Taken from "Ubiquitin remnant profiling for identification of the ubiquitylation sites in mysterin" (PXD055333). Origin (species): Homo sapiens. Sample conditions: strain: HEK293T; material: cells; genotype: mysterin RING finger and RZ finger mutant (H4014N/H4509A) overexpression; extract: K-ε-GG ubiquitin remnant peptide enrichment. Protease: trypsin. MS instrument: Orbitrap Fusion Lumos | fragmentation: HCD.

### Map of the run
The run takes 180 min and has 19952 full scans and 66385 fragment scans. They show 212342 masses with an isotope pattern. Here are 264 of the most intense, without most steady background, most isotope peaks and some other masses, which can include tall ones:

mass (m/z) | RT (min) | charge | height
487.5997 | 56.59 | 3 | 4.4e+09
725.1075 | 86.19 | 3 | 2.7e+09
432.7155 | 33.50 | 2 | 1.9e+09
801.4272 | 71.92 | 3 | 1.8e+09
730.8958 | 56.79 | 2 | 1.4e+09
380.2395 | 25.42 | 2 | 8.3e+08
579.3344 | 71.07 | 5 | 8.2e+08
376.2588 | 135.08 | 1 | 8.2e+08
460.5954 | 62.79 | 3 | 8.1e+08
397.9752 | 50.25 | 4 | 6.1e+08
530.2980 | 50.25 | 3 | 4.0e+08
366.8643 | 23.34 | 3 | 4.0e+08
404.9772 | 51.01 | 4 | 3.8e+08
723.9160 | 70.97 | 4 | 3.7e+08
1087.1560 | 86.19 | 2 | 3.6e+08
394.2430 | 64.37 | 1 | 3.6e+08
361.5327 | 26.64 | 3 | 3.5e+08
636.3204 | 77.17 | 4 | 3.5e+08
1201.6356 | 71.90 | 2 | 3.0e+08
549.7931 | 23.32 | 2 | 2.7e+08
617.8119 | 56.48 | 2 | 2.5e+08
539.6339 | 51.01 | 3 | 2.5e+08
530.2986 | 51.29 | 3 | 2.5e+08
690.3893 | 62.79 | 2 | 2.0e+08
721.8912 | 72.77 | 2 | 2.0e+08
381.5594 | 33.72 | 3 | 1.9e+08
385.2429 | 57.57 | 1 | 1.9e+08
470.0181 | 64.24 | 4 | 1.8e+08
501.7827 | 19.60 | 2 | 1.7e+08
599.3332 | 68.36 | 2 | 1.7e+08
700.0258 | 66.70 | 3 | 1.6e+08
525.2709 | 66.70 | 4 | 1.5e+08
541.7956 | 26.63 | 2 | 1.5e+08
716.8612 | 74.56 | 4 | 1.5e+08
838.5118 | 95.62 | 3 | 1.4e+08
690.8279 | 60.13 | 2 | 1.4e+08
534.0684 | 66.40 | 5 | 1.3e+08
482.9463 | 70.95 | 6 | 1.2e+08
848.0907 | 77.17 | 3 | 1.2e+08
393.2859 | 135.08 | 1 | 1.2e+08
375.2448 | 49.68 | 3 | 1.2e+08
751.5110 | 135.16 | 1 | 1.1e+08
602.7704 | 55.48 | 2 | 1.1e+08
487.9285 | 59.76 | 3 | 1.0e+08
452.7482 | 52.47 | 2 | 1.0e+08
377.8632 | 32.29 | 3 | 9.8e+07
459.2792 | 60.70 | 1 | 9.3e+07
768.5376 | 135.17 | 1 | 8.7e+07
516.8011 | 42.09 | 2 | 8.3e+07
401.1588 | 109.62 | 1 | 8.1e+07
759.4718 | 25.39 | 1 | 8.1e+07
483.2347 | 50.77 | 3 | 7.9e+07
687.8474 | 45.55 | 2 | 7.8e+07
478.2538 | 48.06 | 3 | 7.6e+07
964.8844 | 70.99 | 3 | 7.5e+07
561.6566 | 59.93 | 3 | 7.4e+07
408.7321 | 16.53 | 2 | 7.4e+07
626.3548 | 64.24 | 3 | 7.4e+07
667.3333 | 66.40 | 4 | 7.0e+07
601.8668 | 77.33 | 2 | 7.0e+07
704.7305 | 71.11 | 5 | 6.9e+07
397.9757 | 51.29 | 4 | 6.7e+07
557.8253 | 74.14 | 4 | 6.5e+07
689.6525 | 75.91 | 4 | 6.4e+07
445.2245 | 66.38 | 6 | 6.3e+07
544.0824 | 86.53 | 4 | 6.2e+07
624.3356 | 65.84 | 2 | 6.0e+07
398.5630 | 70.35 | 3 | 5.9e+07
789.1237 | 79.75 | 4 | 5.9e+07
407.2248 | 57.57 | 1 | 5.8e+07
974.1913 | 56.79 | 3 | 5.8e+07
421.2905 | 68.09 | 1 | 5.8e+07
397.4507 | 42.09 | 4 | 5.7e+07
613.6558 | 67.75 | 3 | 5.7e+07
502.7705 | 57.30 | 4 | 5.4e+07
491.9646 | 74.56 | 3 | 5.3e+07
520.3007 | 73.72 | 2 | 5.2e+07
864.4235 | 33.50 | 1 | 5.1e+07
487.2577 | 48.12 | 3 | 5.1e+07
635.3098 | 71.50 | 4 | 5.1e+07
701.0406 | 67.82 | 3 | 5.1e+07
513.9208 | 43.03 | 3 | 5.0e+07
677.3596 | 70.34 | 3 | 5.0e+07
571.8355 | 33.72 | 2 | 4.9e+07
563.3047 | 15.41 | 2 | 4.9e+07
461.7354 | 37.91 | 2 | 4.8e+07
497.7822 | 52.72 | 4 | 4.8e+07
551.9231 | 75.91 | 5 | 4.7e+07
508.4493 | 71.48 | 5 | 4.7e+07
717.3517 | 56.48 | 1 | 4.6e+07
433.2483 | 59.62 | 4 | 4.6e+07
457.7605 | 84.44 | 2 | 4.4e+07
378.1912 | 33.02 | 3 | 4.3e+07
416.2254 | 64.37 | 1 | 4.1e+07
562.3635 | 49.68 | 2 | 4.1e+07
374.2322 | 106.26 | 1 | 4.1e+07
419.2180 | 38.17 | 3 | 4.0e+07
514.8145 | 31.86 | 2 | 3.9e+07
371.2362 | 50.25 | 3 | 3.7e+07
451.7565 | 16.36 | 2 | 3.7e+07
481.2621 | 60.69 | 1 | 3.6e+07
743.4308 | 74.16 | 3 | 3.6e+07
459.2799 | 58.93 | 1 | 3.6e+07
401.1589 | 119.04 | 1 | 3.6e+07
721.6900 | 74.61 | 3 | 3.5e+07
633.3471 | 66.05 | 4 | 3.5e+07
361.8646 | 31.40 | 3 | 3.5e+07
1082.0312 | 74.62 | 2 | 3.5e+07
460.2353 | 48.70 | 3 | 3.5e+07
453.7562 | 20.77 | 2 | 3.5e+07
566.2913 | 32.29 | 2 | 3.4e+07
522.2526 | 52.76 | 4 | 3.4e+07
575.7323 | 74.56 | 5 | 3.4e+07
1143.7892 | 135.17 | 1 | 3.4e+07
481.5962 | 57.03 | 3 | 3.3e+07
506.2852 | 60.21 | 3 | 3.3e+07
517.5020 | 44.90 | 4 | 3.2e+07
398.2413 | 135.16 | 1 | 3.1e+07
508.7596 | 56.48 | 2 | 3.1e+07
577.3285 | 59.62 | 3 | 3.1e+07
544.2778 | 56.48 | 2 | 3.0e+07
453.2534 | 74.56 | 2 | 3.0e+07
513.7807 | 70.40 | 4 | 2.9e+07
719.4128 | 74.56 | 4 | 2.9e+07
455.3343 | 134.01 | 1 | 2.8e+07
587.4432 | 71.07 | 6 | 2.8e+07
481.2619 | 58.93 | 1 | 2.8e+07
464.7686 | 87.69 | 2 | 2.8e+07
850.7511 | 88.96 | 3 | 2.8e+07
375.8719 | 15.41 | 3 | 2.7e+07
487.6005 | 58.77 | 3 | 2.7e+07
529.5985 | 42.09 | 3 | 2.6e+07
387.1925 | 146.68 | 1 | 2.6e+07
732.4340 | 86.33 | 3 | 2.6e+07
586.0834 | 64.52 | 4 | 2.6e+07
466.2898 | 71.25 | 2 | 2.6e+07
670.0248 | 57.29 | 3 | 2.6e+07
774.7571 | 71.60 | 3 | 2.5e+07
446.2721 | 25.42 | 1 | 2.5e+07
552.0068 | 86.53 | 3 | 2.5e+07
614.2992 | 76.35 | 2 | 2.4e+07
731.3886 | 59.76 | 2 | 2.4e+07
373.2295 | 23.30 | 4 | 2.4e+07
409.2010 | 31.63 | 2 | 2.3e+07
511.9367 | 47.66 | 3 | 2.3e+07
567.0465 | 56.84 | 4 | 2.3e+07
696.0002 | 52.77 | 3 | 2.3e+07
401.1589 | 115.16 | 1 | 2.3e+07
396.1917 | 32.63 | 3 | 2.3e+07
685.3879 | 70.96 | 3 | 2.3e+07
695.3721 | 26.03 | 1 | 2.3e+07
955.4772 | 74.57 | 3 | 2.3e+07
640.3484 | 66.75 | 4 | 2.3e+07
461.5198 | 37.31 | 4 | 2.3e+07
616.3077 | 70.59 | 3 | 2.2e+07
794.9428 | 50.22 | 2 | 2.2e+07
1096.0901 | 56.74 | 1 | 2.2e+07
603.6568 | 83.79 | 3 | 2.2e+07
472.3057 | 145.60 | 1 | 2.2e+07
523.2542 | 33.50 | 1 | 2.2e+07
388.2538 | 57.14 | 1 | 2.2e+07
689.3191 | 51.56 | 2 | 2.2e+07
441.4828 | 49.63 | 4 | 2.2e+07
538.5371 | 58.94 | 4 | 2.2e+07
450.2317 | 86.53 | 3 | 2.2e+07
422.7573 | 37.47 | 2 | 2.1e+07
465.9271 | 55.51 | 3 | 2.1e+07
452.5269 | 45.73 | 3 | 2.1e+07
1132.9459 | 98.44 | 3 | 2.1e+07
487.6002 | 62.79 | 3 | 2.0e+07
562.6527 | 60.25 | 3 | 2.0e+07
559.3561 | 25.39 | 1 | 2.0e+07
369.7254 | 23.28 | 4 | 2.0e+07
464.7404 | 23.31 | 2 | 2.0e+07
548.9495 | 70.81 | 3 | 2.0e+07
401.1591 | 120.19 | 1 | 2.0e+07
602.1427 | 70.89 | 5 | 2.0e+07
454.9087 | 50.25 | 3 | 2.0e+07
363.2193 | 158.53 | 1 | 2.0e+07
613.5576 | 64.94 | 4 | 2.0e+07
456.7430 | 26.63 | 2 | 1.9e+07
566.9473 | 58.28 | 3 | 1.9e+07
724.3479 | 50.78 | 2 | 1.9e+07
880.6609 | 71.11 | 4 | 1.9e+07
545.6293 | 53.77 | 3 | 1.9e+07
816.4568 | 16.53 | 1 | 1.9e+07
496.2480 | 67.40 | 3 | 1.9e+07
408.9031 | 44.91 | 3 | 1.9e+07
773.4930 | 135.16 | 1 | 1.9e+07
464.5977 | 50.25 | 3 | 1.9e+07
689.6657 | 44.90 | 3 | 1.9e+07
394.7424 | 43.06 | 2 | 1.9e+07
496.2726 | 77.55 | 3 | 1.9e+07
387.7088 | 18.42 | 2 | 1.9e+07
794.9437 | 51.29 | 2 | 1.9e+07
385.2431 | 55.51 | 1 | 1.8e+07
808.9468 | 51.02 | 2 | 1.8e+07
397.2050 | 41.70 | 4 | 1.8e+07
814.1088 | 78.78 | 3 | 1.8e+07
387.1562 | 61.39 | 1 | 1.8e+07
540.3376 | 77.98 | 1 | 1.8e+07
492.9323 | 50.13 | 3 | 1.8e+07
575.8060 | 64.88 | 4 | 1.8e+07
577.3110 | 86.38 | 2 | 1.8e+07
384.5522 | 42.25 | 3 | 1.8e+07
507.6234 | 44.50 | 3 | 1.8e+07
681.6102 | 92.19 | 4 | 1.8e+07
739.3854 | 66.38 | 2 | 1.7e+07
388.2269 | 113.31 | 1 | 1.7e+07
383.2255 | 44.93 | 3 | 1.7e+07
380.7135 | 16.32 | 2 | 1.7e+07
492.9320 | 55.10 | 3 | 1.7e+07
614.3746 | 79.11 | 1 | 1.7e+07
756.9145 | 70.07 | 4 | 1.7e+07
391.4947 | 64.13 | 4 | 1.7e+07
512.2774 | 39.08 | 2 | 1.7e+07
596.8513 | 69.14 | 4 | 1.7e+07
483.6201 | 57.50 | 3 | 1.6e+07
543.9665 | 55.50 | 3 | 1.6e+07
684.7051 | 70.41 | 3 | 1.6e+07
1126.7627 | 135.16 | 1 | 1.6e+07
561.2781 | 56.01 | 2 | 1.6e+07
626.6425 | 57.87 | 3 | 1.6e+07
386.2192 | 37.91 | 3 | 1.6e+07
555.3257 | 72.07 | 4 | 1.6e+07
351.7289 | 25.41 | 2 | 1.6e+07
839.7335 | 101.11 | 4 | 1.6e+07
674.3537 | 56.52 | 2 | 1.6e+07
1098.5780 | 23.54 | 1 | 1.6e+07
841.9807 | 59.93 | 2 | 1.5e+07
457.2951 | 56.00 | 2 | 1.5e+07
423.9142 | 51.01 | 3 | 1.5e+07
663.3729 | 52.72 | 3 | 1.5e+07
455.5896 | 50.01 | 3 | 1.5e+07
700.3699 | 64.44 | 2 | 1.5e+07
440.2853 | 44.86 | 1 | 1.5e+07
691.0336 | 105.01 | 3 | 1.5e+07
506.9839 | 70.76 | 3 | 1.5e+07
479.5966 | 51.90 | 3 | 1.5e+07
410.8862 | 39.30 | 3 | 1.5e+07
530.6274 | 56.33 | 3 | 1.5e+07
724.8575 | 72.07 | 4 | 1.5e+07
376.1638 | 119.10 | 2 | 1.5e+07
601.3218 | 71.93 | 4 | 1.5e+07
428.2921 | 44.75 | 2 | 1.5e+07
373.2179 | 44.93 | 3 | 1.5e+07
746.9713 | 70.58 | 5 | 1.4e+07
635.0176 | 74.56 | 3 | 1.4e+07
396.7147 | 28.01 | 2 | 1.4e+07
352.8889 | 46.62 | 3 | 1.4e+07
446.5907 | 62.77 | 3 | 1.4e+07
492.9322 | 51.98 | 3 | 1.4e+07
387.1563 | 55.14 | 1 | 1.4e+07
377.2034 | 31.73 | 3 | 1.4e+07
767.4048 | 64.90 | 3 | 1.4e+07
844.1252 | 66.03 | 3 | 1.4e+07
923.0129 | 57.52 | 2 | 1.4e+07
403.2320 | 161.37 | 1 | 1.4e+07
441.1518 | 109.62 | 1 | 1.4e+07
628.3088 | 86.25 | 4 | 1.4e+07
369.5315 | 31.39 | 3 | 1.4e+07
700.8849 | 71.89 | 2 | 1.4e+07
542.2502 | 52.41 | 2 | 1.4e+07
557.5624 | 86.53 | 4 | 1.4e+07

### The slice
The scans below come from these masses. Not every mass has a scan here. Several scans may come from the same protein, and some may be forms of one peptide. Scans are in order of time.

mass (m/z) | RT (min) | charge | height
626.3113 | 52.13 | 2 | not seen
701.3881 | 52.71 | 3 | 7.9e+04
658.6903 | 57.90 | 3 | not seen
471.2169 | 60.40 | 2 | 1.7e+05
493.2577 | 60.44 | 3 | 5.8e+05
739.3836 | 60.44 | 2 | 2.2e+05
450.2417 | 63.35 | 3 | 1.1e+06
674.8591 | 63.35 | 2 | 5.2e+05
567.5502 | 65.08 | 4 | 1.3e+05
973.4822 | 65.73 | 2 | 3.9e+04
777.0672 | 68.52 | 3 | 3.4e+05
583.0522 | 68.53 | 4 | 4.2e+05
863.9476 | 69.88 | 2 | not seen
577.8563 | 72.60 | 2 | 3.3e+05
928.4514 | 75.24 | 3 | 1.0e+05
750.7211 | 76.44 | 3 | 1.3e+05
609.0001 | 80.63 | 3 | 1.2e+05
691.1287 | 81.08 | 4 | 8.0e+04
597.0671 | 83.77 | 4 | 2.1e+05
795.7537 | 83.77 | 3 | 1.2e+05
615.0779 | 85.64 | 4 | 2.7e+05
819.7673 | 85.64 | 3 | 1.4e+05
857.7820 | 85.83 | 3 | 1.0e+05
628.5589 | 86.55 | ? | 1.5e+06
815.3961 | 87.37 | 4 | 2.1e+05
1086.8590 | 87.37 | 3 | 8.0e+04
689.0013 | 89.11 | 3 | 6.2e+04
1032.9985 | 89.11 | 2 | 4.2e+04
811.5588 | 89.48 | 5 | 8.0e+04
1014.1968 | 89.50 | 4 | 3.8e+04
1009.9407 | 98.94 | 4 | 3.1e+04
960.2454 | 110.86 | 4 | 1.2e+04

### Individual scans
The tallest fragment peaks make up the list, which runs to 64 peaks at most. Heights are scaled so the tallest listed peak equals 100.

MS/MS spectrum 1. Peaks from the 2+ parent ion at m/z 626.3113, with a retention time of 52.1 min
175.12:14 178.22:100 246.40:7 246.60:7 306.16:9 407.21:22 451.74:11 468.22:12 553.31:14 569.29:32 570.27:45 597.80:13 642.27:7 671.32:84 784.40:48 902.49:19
Peak annotations:
m/z 175.12: y1+
m/z 306.16: y2+
m/z 407.21: y3+
m/z 570.27: y4+
m/z 671.32: y5+
m/z 784.40: y6+
m/z 468.22: b3+
ID: (-17.03)-QNK(+114.04)LTYTMR
Estimated probability: 99%
Could also be: n/a

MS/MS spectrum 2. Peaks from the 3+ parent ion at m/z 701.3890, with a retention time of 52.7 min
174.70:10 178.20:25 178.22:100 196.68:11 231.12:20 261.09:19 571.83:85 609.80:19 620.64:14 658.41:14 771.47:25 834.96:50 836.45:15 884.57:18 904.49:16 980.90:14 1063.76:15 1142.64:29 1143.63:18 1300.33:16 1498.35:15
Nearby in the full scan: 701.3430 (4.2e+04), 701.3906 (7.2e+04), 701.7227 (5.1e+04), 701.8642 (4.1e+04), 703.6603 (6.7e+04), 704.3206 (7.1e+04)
Peak annotations:
m/z 658.41: y5+
m/z 771.47: y6+
m/z 884.57: y7+
m/z 834.96: y14++
m/z 609.80: b11++
ID: KHPAPPPSNYEILVK(+114.04)AAR
Estimated probability: 60%
Could also be: n/a

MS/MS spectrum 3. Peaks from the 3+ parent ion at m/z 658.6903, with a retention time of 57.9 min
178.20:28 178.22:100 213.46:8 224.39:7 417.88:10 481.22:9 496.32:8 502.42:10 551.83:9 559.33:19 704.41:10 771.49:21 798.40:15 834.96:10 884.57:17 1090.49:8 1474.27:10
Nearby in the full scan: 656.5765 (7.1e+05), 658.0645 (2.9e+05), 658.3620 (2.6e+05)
Peak annotations:
m/z 559.33: y4+
m/z 771.49: y6+
m/z 884.57: y7+
m/z 834.96: y14++
m/z 798.40: b8+
m/z 481.22: b9++
m/z 1090.49: b10+
ID: HPAPPPSNYEILVK(+114.04)AAR
Estimated probability: 90%
Could also be: n/a

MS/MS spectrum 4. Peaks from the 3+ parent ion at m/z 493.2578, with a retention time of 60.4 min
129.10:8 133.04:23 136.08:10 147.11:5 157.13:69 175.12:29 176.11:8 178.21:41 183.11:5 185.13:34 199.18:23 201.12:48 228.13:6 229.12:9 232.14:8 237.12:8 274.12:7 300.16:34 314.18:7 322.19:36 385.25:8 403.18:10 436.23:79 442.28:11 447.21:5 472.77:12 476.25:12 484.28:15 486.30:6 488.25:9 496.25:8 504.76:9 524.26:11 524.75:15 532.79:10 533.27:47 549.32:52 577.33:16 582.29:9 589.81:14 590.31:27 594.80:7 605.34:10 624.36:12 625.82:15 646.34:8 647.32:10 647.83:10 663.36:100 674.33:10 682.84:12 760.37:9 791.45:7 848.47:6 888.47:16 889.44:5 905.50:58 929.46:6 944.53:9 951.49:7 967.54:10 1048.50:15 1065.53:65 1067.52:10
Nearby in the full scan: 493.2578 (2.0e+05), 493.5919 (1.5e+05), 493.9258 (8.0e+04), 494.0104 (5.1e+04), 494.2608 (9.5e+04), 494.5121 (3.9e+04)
Peak annotations:
m/z 175.12: y1+
m/z 322.19: y2+
m/z 436.23: y3+
m/z 549.32: y4+
m/z 663.36: y5+
m/z 905.50: y6+
m/z 1065.53: y7+
m/z 533.27: y7++
m/z 589.81: y8++
m/z 647.32: y9++
m/z 682.84: y10++
m/z 185.13: b2+
m/z 300.16: b3+
m/z 929.46: b7+
m/z 646.34: y5-NH3+
m/z 888.47: y6-NH3+
m/z 1048.50: y7-NH3+
m/z 524.75: y7-NH3++
m/z 674.33: y10-NH3++
m/z 157.13: a2+
m/z 201.12: int(DI-CO)
m/z 228.13: int(NL)
m/z 229.12: int(DI)
m/z 403.18: int(C(+57.02)K(+114.04))
m/z 133.04: imm. C(cam)
m/z 647.83: y9++ 13C
ID: LADIC(+57.02)K(+114.04)NLNFR
Estimated probability: 99%
Could also be: n/a

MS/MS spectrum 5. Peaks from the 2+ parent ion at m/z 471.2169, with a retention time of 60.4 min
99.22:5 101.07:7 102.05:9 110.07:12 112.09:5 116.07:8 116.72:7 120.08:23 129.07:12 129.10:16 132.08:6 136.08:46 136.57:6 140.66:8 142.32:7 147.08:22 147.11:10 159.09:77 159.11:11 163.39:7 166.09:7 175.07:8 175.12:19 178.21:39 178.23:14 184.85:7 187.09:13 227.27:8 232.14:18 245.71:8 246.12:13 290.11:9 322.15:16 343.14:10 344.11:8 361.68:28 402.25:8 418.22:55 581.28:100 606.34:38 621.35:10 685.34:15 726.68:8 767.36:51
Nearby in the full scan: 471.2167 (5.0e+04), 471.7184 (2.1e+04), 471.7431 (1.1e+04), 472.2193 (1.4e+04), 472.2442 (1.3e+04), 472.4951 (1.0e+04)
Peak annotations:
m/z 175.12: y1+
m/z 232.14: y2+
m/z 418.22: y3+
m/z 581.28: y4+
m/z 767.36: y5+
m/z 175.07: b2+
m/z 343.14: b3-H2O+
m/z 147.08: a2+
m/z 112.09: imm. R-NH3
m/z 136.08: imm. Y
m/z 159.09: imm. W
ID: SSWYWGR
Estimated probability: 98%
Could also be: n/a

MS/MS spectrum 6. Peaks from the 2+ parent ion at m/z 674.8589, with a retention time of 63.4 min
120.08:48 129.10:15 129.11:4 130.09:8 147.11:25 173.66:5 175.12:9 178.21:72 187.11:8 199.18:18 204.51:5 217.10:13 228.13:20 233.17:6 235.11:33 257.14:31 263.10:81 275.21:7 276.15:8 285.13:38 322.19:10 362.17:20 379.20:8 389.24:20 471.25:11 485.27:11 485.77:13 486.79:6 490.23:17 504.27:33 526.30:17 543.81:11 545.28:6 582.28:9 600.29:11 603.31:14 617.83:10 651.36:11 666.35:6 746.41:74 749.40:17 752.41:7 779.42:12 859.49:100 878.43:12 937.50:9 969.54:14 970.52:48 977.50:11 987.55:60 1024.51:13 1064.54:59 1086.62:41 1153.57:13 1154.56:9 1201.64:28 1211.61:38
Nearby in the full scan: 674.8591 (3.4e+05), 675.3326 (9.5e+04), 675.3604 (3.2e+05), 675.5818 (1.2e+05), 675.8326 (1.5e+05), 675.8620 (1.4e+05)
Peak annotations:
m/z 147.11: y1+
m/z 276.15: y2+
m/z 389.24: y3+
m/z 504.27: y4+
m/z 746.41: y5+
m/z 859.49: y6+
m/z 987.55: y7+
m/z 1086.62: y8+
m/z 543.81: y8++
m/z 1201.64: y9+
m/z 263.10: b2+
m/z 362.17: b3+
m/z 490.23: b4+
m/z 603.31: b5+
m/z 129.10: y1-H2O+
m/z 130.09: y1-NH3+
m/z 969.54: y7-H2O+
m/z 970.52: y7-NH3+
m/z 485.27: y7-H2O++
m/z 485.77: y7-NH3++
m/z 235.11: a2+
m/z 666.35: p-NH3++
m/z 228.13: int(VQ)
m/z 471.25: int(LK(+114.04)D)
m/z 120.08: imm. F
ID: FDVQLK(+114.04)DLEK
Estimated probability: 99%
Could also be: n/a
Probably mixed in: HFSVEGQLEFR/2 at m/z 674.84, with y1+ 175.12, b2+ 285.13, y2+ 322.19, y6+ 749.40, y7+ 878.43, y8+ 977.50, y9+ 1064.54, y10+ 1211.61

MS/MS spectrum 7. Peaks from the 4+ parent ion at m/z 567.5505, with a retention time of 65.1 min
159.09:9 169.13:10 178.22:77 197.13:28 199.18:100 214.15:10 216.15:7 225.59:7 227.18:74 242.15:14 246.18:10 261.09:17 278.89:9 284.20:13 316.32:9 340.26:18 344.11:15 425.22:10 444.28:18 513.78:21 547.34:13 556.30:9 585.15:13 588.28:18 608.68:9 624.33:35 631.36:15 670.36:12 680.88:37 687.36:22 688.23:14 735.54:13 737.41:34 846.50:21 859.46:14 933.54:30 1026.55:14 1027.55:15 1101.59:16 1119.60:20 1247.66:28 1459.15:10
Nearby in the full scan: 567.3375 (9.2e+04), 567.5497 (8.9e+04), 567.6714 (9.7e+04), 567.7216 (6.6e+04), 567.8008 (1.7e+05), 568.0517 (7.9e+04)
Peak annotations:
m/z 425.22: y3+
m/z 588.28: y4+
m/z 687.36: y5+
m/z 1026.55: y7+
m/z 513.78: y7++
m/z 242.15: b2+
m/z 214.15: a2+
m/z 1027.55: y7+ 13C
ID: QIEELKGQEVSPK(+114.04)VYFMK
Estimated probability: 90%
Could also be: n/a

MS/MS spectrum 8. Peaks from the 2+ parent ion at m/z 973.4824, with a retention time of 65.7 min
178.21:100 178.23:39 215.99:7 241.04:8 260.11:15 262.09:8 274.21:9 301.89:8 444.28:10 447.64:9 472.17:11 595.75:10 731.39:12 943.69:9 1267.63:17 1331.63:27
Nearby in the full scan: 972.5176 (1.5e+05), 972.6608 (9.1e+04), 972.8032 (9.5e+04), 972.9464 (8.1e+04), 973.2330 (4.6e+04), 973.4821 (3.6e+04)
Peak annotations:
m/z 731.39: y6+
m/z 1331.63: y11+
m/z 260.11: b2+
m/z 1267.63: y11-CH4SO+
ID: MQLK(+114.04)PM(+15.99)EINPEMLNK
Estimated probability: 60%
Could also be: n/a

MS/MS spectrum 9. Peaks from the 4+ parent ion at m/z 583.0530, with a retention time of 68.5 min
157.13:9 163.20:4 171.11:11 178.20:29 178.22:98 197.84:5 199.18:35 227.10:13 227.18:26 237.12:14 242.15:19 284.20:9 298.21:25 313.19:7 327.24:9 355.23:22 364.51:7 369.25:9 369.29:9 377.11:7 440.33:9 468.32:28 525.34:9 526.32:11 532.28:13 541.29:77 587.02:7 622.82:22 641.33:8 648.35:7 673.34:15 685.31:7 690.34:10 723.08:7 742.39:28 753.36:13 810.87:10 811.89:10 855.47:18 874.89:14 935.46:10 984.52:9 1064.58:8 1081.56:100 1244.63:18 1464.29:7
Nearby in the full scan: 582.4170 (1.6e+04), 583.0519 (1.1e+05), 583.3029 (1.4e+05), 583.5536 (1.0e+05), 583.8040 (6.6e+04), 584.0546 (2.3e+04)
Peak annotations:
m/z 526.32: y3+
m/z 641.33: y4+
m/z 742.39: y5+
m/z 855.47: y6+
m/z 1081.56: y8+
m/z 541.29: y8++
m/z 1244.63: y9+
m/z 622.82: y9++
m/z 673.34: y10++
m/z 753.36: y11++
m/z 810.87: y12++
m/z 874.89: y14++
m/z 227.18: b2+
m/z 298.21: b3+
m/z 468.32: b5+
m/z 984.52: b10+
m/z 532.28: y8-H2O++
m/z 199.18: a2+
m/z 440.33: a5+
m/z 171.11: int(AV)
m/z 227.10: int(PE)
m/z 242.15: int(AVA)
m/z 284.20: int(LAV)
m/z 355.23: int(LAVA)
m/z 377.11: int(DC(+57.02)T)
ID: LLAVAIGADC(+57.02)TYPELTDK(+114.04)HK
Estimated probability: 95%
Could also be: n/a

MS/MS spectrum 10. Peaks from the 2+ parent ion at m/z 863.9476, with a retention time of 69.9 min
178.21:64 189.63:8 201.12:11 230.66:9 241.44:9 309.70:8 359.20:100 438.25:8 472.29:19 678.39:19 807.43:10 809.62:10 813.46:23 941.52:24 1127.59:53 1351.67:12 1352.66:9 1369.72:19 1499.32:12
Peak annotations:
m/z 359.20: y3+
m/z 472.29: y4+
m/z 813.46: y7+
m/z 941.52: y8+
m/z 1127.59: y9+
m/z 1369.72: y10+
m/z 1351.67: b10-NH3+
m/z 201.12: a2+
ID: DLEK(+114.04)WQNNLLPSR
Estimated probability: 99%
Could also be: n/a

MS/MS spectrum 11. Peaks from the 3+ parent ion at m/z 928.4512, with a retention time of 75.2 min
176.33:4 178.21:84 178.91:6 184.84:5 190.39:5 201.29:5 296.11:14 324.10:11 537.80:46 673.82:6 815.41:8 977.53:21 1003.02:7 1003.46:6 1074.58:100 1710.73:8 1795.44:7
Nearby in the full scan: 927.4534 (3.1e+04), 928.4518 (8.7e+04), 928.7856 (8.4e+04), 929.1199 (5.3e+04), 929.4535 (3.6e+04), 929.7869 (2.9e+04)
Peak annotations:
m/z 977.53: y8+
m/z 1074.58: y9+
m/z 537.80: y9++
m/z 324.10: b2+
m/z 815.41: y14-H2O++
m/z 296.11: a2+
ID: C(+57.02)YLEQK(+114.04)TVC(+57.02)GENLPPLTYDQLK
Estimated probability: 60%
Could also be: n/a

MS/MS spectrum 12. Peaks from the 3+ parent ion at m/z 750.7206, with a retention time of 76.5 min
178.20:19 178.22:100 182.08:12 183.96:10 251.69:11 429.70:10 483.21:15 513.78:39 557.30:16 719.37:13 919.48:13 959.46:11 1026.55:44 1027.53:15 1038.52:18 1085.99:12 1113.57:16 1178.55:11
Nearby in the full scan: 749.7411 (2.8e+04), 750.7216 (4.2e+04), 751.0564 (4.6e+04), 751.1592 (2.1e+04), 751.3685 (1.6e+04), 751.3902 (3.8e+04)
Peak annotations:
m/z 1026.55: y7+
m/z 513.78: y7++
m/z 1113.57: y8+
m/z 557.30: y8++
m/z 483.21: b4+
m/z 1038.52: b9+
ID: (-17.03)-QIEELKGQEVSPK(+114.04)VYFMK
Estimated probability: 55%
Could also be: (-17.03)-QIEELKGQEVSPKVYFMK(+114.04) (5%)

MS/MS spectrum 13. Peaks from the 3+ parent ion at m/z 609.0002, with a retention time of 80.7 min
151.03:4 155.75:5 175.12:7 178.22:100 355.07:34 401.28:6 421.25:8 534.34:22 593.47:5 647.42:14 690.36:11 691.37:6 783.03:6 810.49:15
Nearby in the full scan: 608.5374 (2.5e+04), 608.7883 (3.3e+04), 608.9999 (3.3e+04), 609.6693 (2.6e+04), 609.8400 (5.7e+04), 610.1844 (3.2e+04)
Peak annotations:
m/z 175.12: y1+
m/z 421.25: y3+
m/z 534.34: y4+
m/z 647.42: y5+
m/z 810.49: y6+
ID: SK(+114.04)GIVSEEAYILFVR
Estimated probability: 90%
Could also be: n/a

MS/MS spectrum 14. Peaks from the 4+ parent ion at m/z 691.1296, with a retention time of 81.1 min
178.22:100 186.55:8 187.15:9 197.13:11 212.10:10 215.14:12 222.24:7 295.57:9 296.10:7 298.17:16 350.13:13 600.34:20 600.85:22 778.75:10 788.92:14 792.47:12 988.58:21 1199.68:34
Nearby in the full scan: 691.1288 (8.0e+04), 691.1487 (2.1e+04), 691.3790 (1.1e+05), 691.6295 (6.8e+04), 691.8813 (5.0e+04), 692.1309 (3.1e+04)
Peak annotations:
m/z 792.47: y6+
m/z 988.58: y8+
m/z 1199.68: y10+
m/z 600.34: y10++
m/z 788.92: y13++
m/z 215.14: b2+
m/z 197.13: b2-H2O+
m/z 298.17: b3-H2O+
m/z 187.15: a2+
m/z 212.10: int(PN)
m/z 350.13: int(AYD)
m/z 600.85: y10++ 13C
ID: LTTPVFGK(+114.04)GVAYDVPNPVFLEQKK
Estimated probability: 60%
Could also be: n/a

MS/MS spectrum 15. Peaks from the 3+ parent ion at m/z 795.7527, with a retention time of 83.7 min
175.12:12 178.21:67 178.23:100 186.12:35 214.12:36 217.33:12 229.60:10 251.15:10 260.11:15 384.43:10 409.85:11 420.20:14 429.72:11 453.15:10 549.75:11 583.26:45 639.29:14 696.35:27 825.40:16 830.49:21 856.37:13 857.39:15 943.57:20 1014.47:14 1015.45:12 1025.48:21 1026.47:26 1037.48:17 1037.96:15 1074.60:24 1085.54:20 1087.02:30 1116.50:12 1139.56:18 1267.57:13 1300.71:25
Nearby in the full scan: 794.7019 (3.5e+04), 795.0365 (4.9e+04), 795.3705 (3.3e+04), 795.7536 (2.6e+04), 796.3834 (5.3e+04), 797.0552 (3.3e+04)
Peak annotations:
m/z 175.12: y1+
m/z 830.49: y6+
m/z 943.57: y7+
m/z 1074.60: y8+
m/z 1300.71: y10+
m/z 260.11: b2+
m/z 251.15: b4++
m/z 429.72: b7++
m/z 1085.54: b9+
ID: MQLKPMEINPEMLNK(+114.04)VLSR
Estimated probability: 90%
Could also be: n/a

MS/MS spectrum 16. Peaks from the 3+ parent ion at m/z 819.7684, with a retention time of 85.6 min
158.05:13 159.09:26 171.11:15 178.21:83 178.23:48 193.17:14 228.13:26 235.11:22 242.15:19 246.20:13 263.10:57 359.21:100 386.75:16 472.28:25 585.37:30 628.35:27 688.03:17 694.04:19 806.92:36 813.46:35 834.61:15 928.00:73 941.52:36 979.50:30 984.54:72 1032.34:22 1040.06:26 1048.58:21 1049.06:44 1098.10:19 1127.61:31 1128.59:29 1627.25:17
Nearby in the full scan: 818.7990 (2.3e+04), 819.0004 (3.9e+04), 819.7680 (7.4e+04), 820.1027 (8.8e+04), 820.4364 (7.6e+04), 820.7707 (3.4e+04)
Against scan 10, this peptide measures about 730.40 Da heavier. The peaks in common include scan 10's y3+, y4+, y7+, y8+ and y9+.
Peak annotations:
m/z 359.21: y3+
m/z 472.28: y4+
m/z 585.37: y5+
m/z 813.46: y7+
m/z 941.52: y8+
m/z 1127.61: y9+
m/z 628.35: y10++
m/z 806.92: y13++
m/z 928.00: y14++
m/z 984.54: y15++
m/z 1098.10: y17++
m/z 263.10: b2+
m/z 228.13: y4-NH3++
m/z 1040.06: y16-NH3++
m/z 235.11: a2+
m/z 242.15: int(QL)
m/z 159.09: imm. W
ID: FDVQLK(+114.04)DLEKWQNNLLPSR
Estimated probability: 99%
Could also be: n/a

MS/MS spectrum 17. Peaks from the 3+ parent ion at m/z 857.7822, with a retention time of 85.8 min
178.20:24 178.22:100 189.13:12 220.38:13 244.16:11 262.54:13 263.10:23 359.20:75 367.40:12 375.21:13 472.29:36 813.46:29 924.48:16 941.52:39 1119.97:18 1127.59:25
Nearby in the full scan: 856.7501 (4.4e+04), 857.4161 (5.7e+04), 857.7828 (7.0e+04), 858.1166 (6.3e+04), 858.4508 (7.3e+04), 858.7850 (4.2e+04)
Peak annotations:
m/z 359.20: y3+
m/z 472.29: y4+
m/z 813.46: y7+
m/z 941.52: y8+
m/z 1127.59: y9+
m/z 263.10: b2+
m/z 924.48: y8-NH3+
ID: FDVQLK(+114.04)DLEK(+114.04)WQNNLLPSR
Estimated probability: 35%
Could also be: n/a

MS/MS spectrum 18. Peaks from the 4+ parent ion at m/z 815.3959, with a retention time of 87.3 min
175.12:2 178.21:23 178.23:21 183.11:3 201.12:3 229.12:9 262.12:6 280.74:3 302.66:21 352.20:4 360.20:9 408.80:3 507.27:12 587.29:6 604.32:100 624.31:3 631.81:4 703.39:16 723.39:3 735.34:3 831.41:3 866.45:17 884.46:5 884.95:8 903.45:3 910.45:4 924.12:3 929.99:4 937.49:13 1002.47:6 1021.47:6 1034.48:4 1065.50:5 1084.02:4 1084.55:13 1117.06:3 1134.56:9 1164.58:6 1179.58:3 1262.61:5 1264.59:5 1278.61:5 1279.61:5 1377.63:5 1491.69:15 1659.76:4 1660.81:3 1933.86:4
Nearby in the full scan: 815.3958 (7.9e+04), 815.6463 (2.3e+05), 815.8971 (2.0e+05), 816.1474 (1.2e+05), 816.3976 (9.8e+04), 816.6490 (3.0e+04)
Peak annotations:
m/z 175.12: y1+
m/z 360.20: y4+
m/z 507.27: y5+
m/z 604.32: y6+
m/z 302.66: y6++
m/z 703.39: y7+
m/z 352.20: y7++
m/z 866.45: y8+
m/z 937.49: y9+
m/z 1084.55: y10+
m/z 884.46: y16++
m/z 229.12: b2+
m/z 1021.47: b8+
m/z 1134.56: b9+
m/z 1262.61: b10+
m/z 631.81: b10++
m/z 1377.63: b11+
m/z 1491.69: b12+
m/z 1659.76: b14+
m/z 1278.61: b21++
m/z 587.29: y6-NH3+
m/z 201.12: a2+
m/z 262.12: int(FN)
ID: LDFNPDRYLQDNPASGEK(+114.04)FAYVPFGAGR
Estimated probability: 99%
Could also be: n/a

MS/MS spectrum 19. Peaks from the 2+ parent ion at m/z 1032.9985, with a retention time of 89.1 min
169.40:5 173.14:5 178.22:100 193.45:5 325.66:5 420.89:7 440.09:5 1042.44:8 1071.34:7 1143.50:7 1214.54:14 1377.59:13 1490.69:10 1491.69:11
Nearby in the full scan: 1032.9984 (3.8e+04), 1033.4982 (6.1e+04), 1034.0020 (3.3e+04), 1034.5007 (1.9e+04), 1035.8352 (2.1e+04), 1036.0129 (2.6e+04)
Peak annotations:
m/z 1042.44: y9+
m/z 1143.50: y10+
m/z 1214.54: y11+
m/z 1377.59: y12+
m/z 1490.69: y13+
m/z 1491.69: y13+ 13C
ID: AASVFVLYATSC(+57.02)ANNFAMK
Estimated probability: 90%
Could also be: n/a

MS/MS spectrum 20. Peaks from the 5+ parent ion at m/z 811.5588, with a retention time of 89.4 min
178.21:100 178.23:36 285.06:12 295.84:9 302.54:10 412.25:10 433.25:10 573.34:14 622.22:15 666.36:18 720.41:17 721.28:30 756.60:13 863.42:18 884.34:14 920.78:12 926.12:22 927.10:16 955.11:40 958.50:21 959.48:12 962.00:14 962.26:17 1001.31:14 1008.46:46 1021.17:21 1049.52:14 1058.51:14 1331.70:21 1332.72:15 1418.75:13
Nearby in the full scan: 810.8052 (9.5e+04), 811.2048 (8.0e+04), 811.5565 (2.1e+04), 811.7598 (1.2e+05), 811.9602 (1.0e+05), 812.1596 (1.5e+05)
Peak annotations:
m/z 573.34: y5+
m/z 720.41: y6+
m/z 958.50: y8+
m/z 1331.70: y11+
m/z 666.36: y11++
m/z 1418.75: y12+
m/z 863.42: y22+++
m/z 926.12: y24+++
m/z 955.11: y25+++
m/z 1008.46: y26+++
m/z 622.22: b5+
m/z 721.28: b6+
m/z 884.34: b7+
ID: C(+57.02)MMQAVYFC(+57.02)SGMDNDFHHYGLASPIYTHFTSPIR
Estimated probability: 90%
Could also be: n/a

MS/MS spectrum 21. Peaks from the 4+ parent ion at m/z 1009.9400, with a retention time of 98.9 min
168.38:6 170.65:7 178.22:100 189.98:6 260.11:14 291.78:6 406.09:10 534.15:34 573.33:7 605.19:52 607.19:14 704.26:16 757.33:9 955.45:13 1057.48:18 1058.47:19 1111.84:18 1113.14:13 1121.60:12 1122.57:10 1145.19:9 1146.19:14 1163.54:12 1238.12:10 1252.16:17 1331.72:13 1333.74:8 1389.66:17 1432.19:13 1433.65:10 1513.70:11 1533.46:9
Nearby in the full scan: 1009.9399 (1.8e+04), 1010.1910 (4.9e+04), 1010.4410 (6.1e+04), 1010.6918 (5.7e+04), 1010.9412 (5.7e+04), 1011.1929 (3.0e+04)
Peak annotations:
m/z 573.33: y5+
m/z 1331.72: y11+
m/z 1122.57: y19++
m/z 1432.19: y25++
m/z 1057.48: y27+++
m/z 1111.84: y28+++
m/z 406.09: b3+
m/z 534.15: b4+
m/z 605.19: b5+
m/z 704.26: b6+
ID: C(+39.99)MMQAVYFC(+57.02)SGMDNDFHHYGLASPIYTHFTSPIR
Estimated probability: 40%
Could also be: n/a

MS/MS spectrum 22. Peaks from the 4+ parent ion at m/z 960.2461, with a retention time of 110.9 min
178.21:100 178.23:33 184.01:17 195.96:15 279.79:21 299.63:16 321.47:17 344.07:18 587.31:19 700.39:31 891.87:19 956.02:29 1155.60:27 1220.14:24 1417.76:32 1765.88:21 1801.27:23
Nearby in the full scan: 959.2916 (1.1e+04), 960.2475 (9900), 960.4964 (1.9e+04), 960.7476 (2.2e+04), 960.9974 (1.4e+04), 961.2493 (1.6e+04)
Peak annotations:
m/z 587.31: y5+
m/z 700.39: y6+
m/z 1155.60: y18++
m/z 1220.14: y19++
ID: IGDQEFDSLPALLEFYK(+114.04)IHYLDTTTLIEPVSR
Estimated probability: 60%
Could also be: n/a

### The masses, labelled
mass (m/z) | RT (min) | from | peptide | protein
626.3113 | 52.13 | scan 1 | (-17.03)-QNK(+114.04)LTYTMR | SNRNP40
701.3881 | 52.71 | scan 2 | KHPAPPPSNYEILVK(+114.04)AAR (uncertain) | DIS3, if the peptide is right
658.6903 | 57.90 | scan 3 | HPAPPPSNYEILVK(+114.04)AAR | DIS3
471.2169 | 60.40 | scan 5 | SSWYWGR | CRK
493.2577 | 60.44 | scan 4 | LADIC(+57.02)K(+114.04)NLNFR | DIS3
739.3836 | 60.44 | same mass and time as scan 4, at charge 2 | LADIC(+57.02)K(+114.04)NLNFR | DIS3
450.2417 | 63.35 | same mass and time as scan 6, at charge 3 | FDVQLK(+114.04)DLEK | RPS15A
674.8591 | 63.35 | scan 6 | FDVQLK(+114.04)DLEK | RPS15A
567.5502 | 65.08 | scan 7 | QIEELKGQEVSPK(+114.04)VYFMK | UCHL1
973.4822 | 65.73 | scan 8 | MQLK(+114.04)PM(+15.99)EINPEMLNK (uncertain) | UCHL1, if the peptide is right
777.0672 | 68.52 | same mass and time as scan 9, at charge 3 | LLAVAIGADC(+57.02)TYPELTDK(+114.04)HK | DIS3
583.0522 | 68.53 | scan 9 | LLAVAIGADC(+57.02)TYPELTDK(+114.04)HK | DIS3
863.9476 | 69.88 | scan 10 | DLEK(+114.04)WQNNLLPSR | RPS15A
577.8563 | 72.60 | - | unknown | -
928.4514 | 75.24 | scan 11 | C(+57.02)YLEQK(+114.04)TVC(+57.02)GENLPPLTYDQLK (uncertain) | CYP51A1, if the peptide is right
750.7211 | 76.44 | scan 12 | (-17.03)-QIEELKGQEVSPK(+114.04)VYFMK (uncertain) | UCHL1, if the peptide is right
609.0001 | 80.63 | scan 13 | SK(+114.04)GIVSEEAYILFVR | DIS3
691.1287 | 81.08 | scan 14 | LTTPVFGK(+114.04)GVAYDVPNPVFLEQKK (uncertain) | CYP51A1, if the peptide is right
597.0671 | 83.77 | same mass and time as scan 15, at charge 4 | MQLKPMEINPEMLNK(+114.04)VLSR | UCHL1
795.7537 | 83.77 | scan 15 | MQLKPMEINPEMLNK(+114.04)VLSR | UCHL1
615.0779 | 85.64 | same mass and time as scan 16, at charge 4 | FDVQLK(+114.04)DLEKWQNNLLPSR | RPS15A
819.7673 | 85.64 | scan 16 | FDVQLK(+114.04)DLEKWQNNLLPSR | RPS15A
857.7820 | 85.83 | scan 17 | FDVQLK(+114.04)DLEK(+114.04)WQNNLLPSR (only a guess) | RPS15A, if the peptide is right
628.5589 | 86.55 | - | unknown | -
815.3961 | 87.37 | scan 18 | LDFNPDRYLQDNPASGEK(+114.04)FAYVPFGAGR | CYP51A1
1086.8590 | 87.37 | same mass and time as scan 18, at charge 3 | LDFNPDRYLQDNPASGEK(+114.04)FAYVPFGAGR | CYP51A1
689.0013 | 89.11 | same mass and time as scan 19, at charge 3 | AASVFVLYATSC(+57.02)ANNFAMK | POLE3
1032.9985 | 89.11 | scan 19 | AASVFVLYATSC(+57.02)ANNFAMK | POLE3
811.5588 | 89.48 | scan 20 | C(+57.02)MMQAVYFC(+57.02)SGMDNDFHHYGLASPIYTHFTSPIR | DIS3
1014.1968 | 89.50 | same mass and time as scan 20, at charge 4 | C(+57.02)MMQAVYFC(+57.02)SGMDNDFHHYGLASPIYTHFTSPIR | DIS3
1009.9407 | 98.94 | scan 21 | C(+39.99)MMQAVYFC(+57.02)SGMDNDFHHYGLASPIYTHFTSPIR (only a guess) | DIS3, if the peptide is right
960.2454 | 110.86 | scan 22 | IGDQEFDSLPALLEFYK(+114.04)IHYLDTTTLIEPVSR (uncertain) | CRK, if the peptide is right

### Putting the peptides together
- Scans 3, 4, 9, 13 and 20: 5 peptides of Exosome complex exonuclease RRP44 (DIS3, Q9Y2L1). These scans cover residues 691-707, 747-780, 790-820 and 842-856 of its 958 residues. Scans 2 and 21 may belong here too.
- Scans 6, 10 and 16: 3 peptides of Small ribosomal subunit protein uS8 (RPS15A, P62244). These scans cover residues 79-97 of its 130 residues. Scan 17 may belong here too.
- Scans 7 and 15: 2 peptides of Ubiquitin carboxyl-terminal hydrolase isozyme L1 (UCHL1, P09936). These scans cover residues 1-19 and 66-83 of its 223 residues. Scans 8 and 12 may belong here too.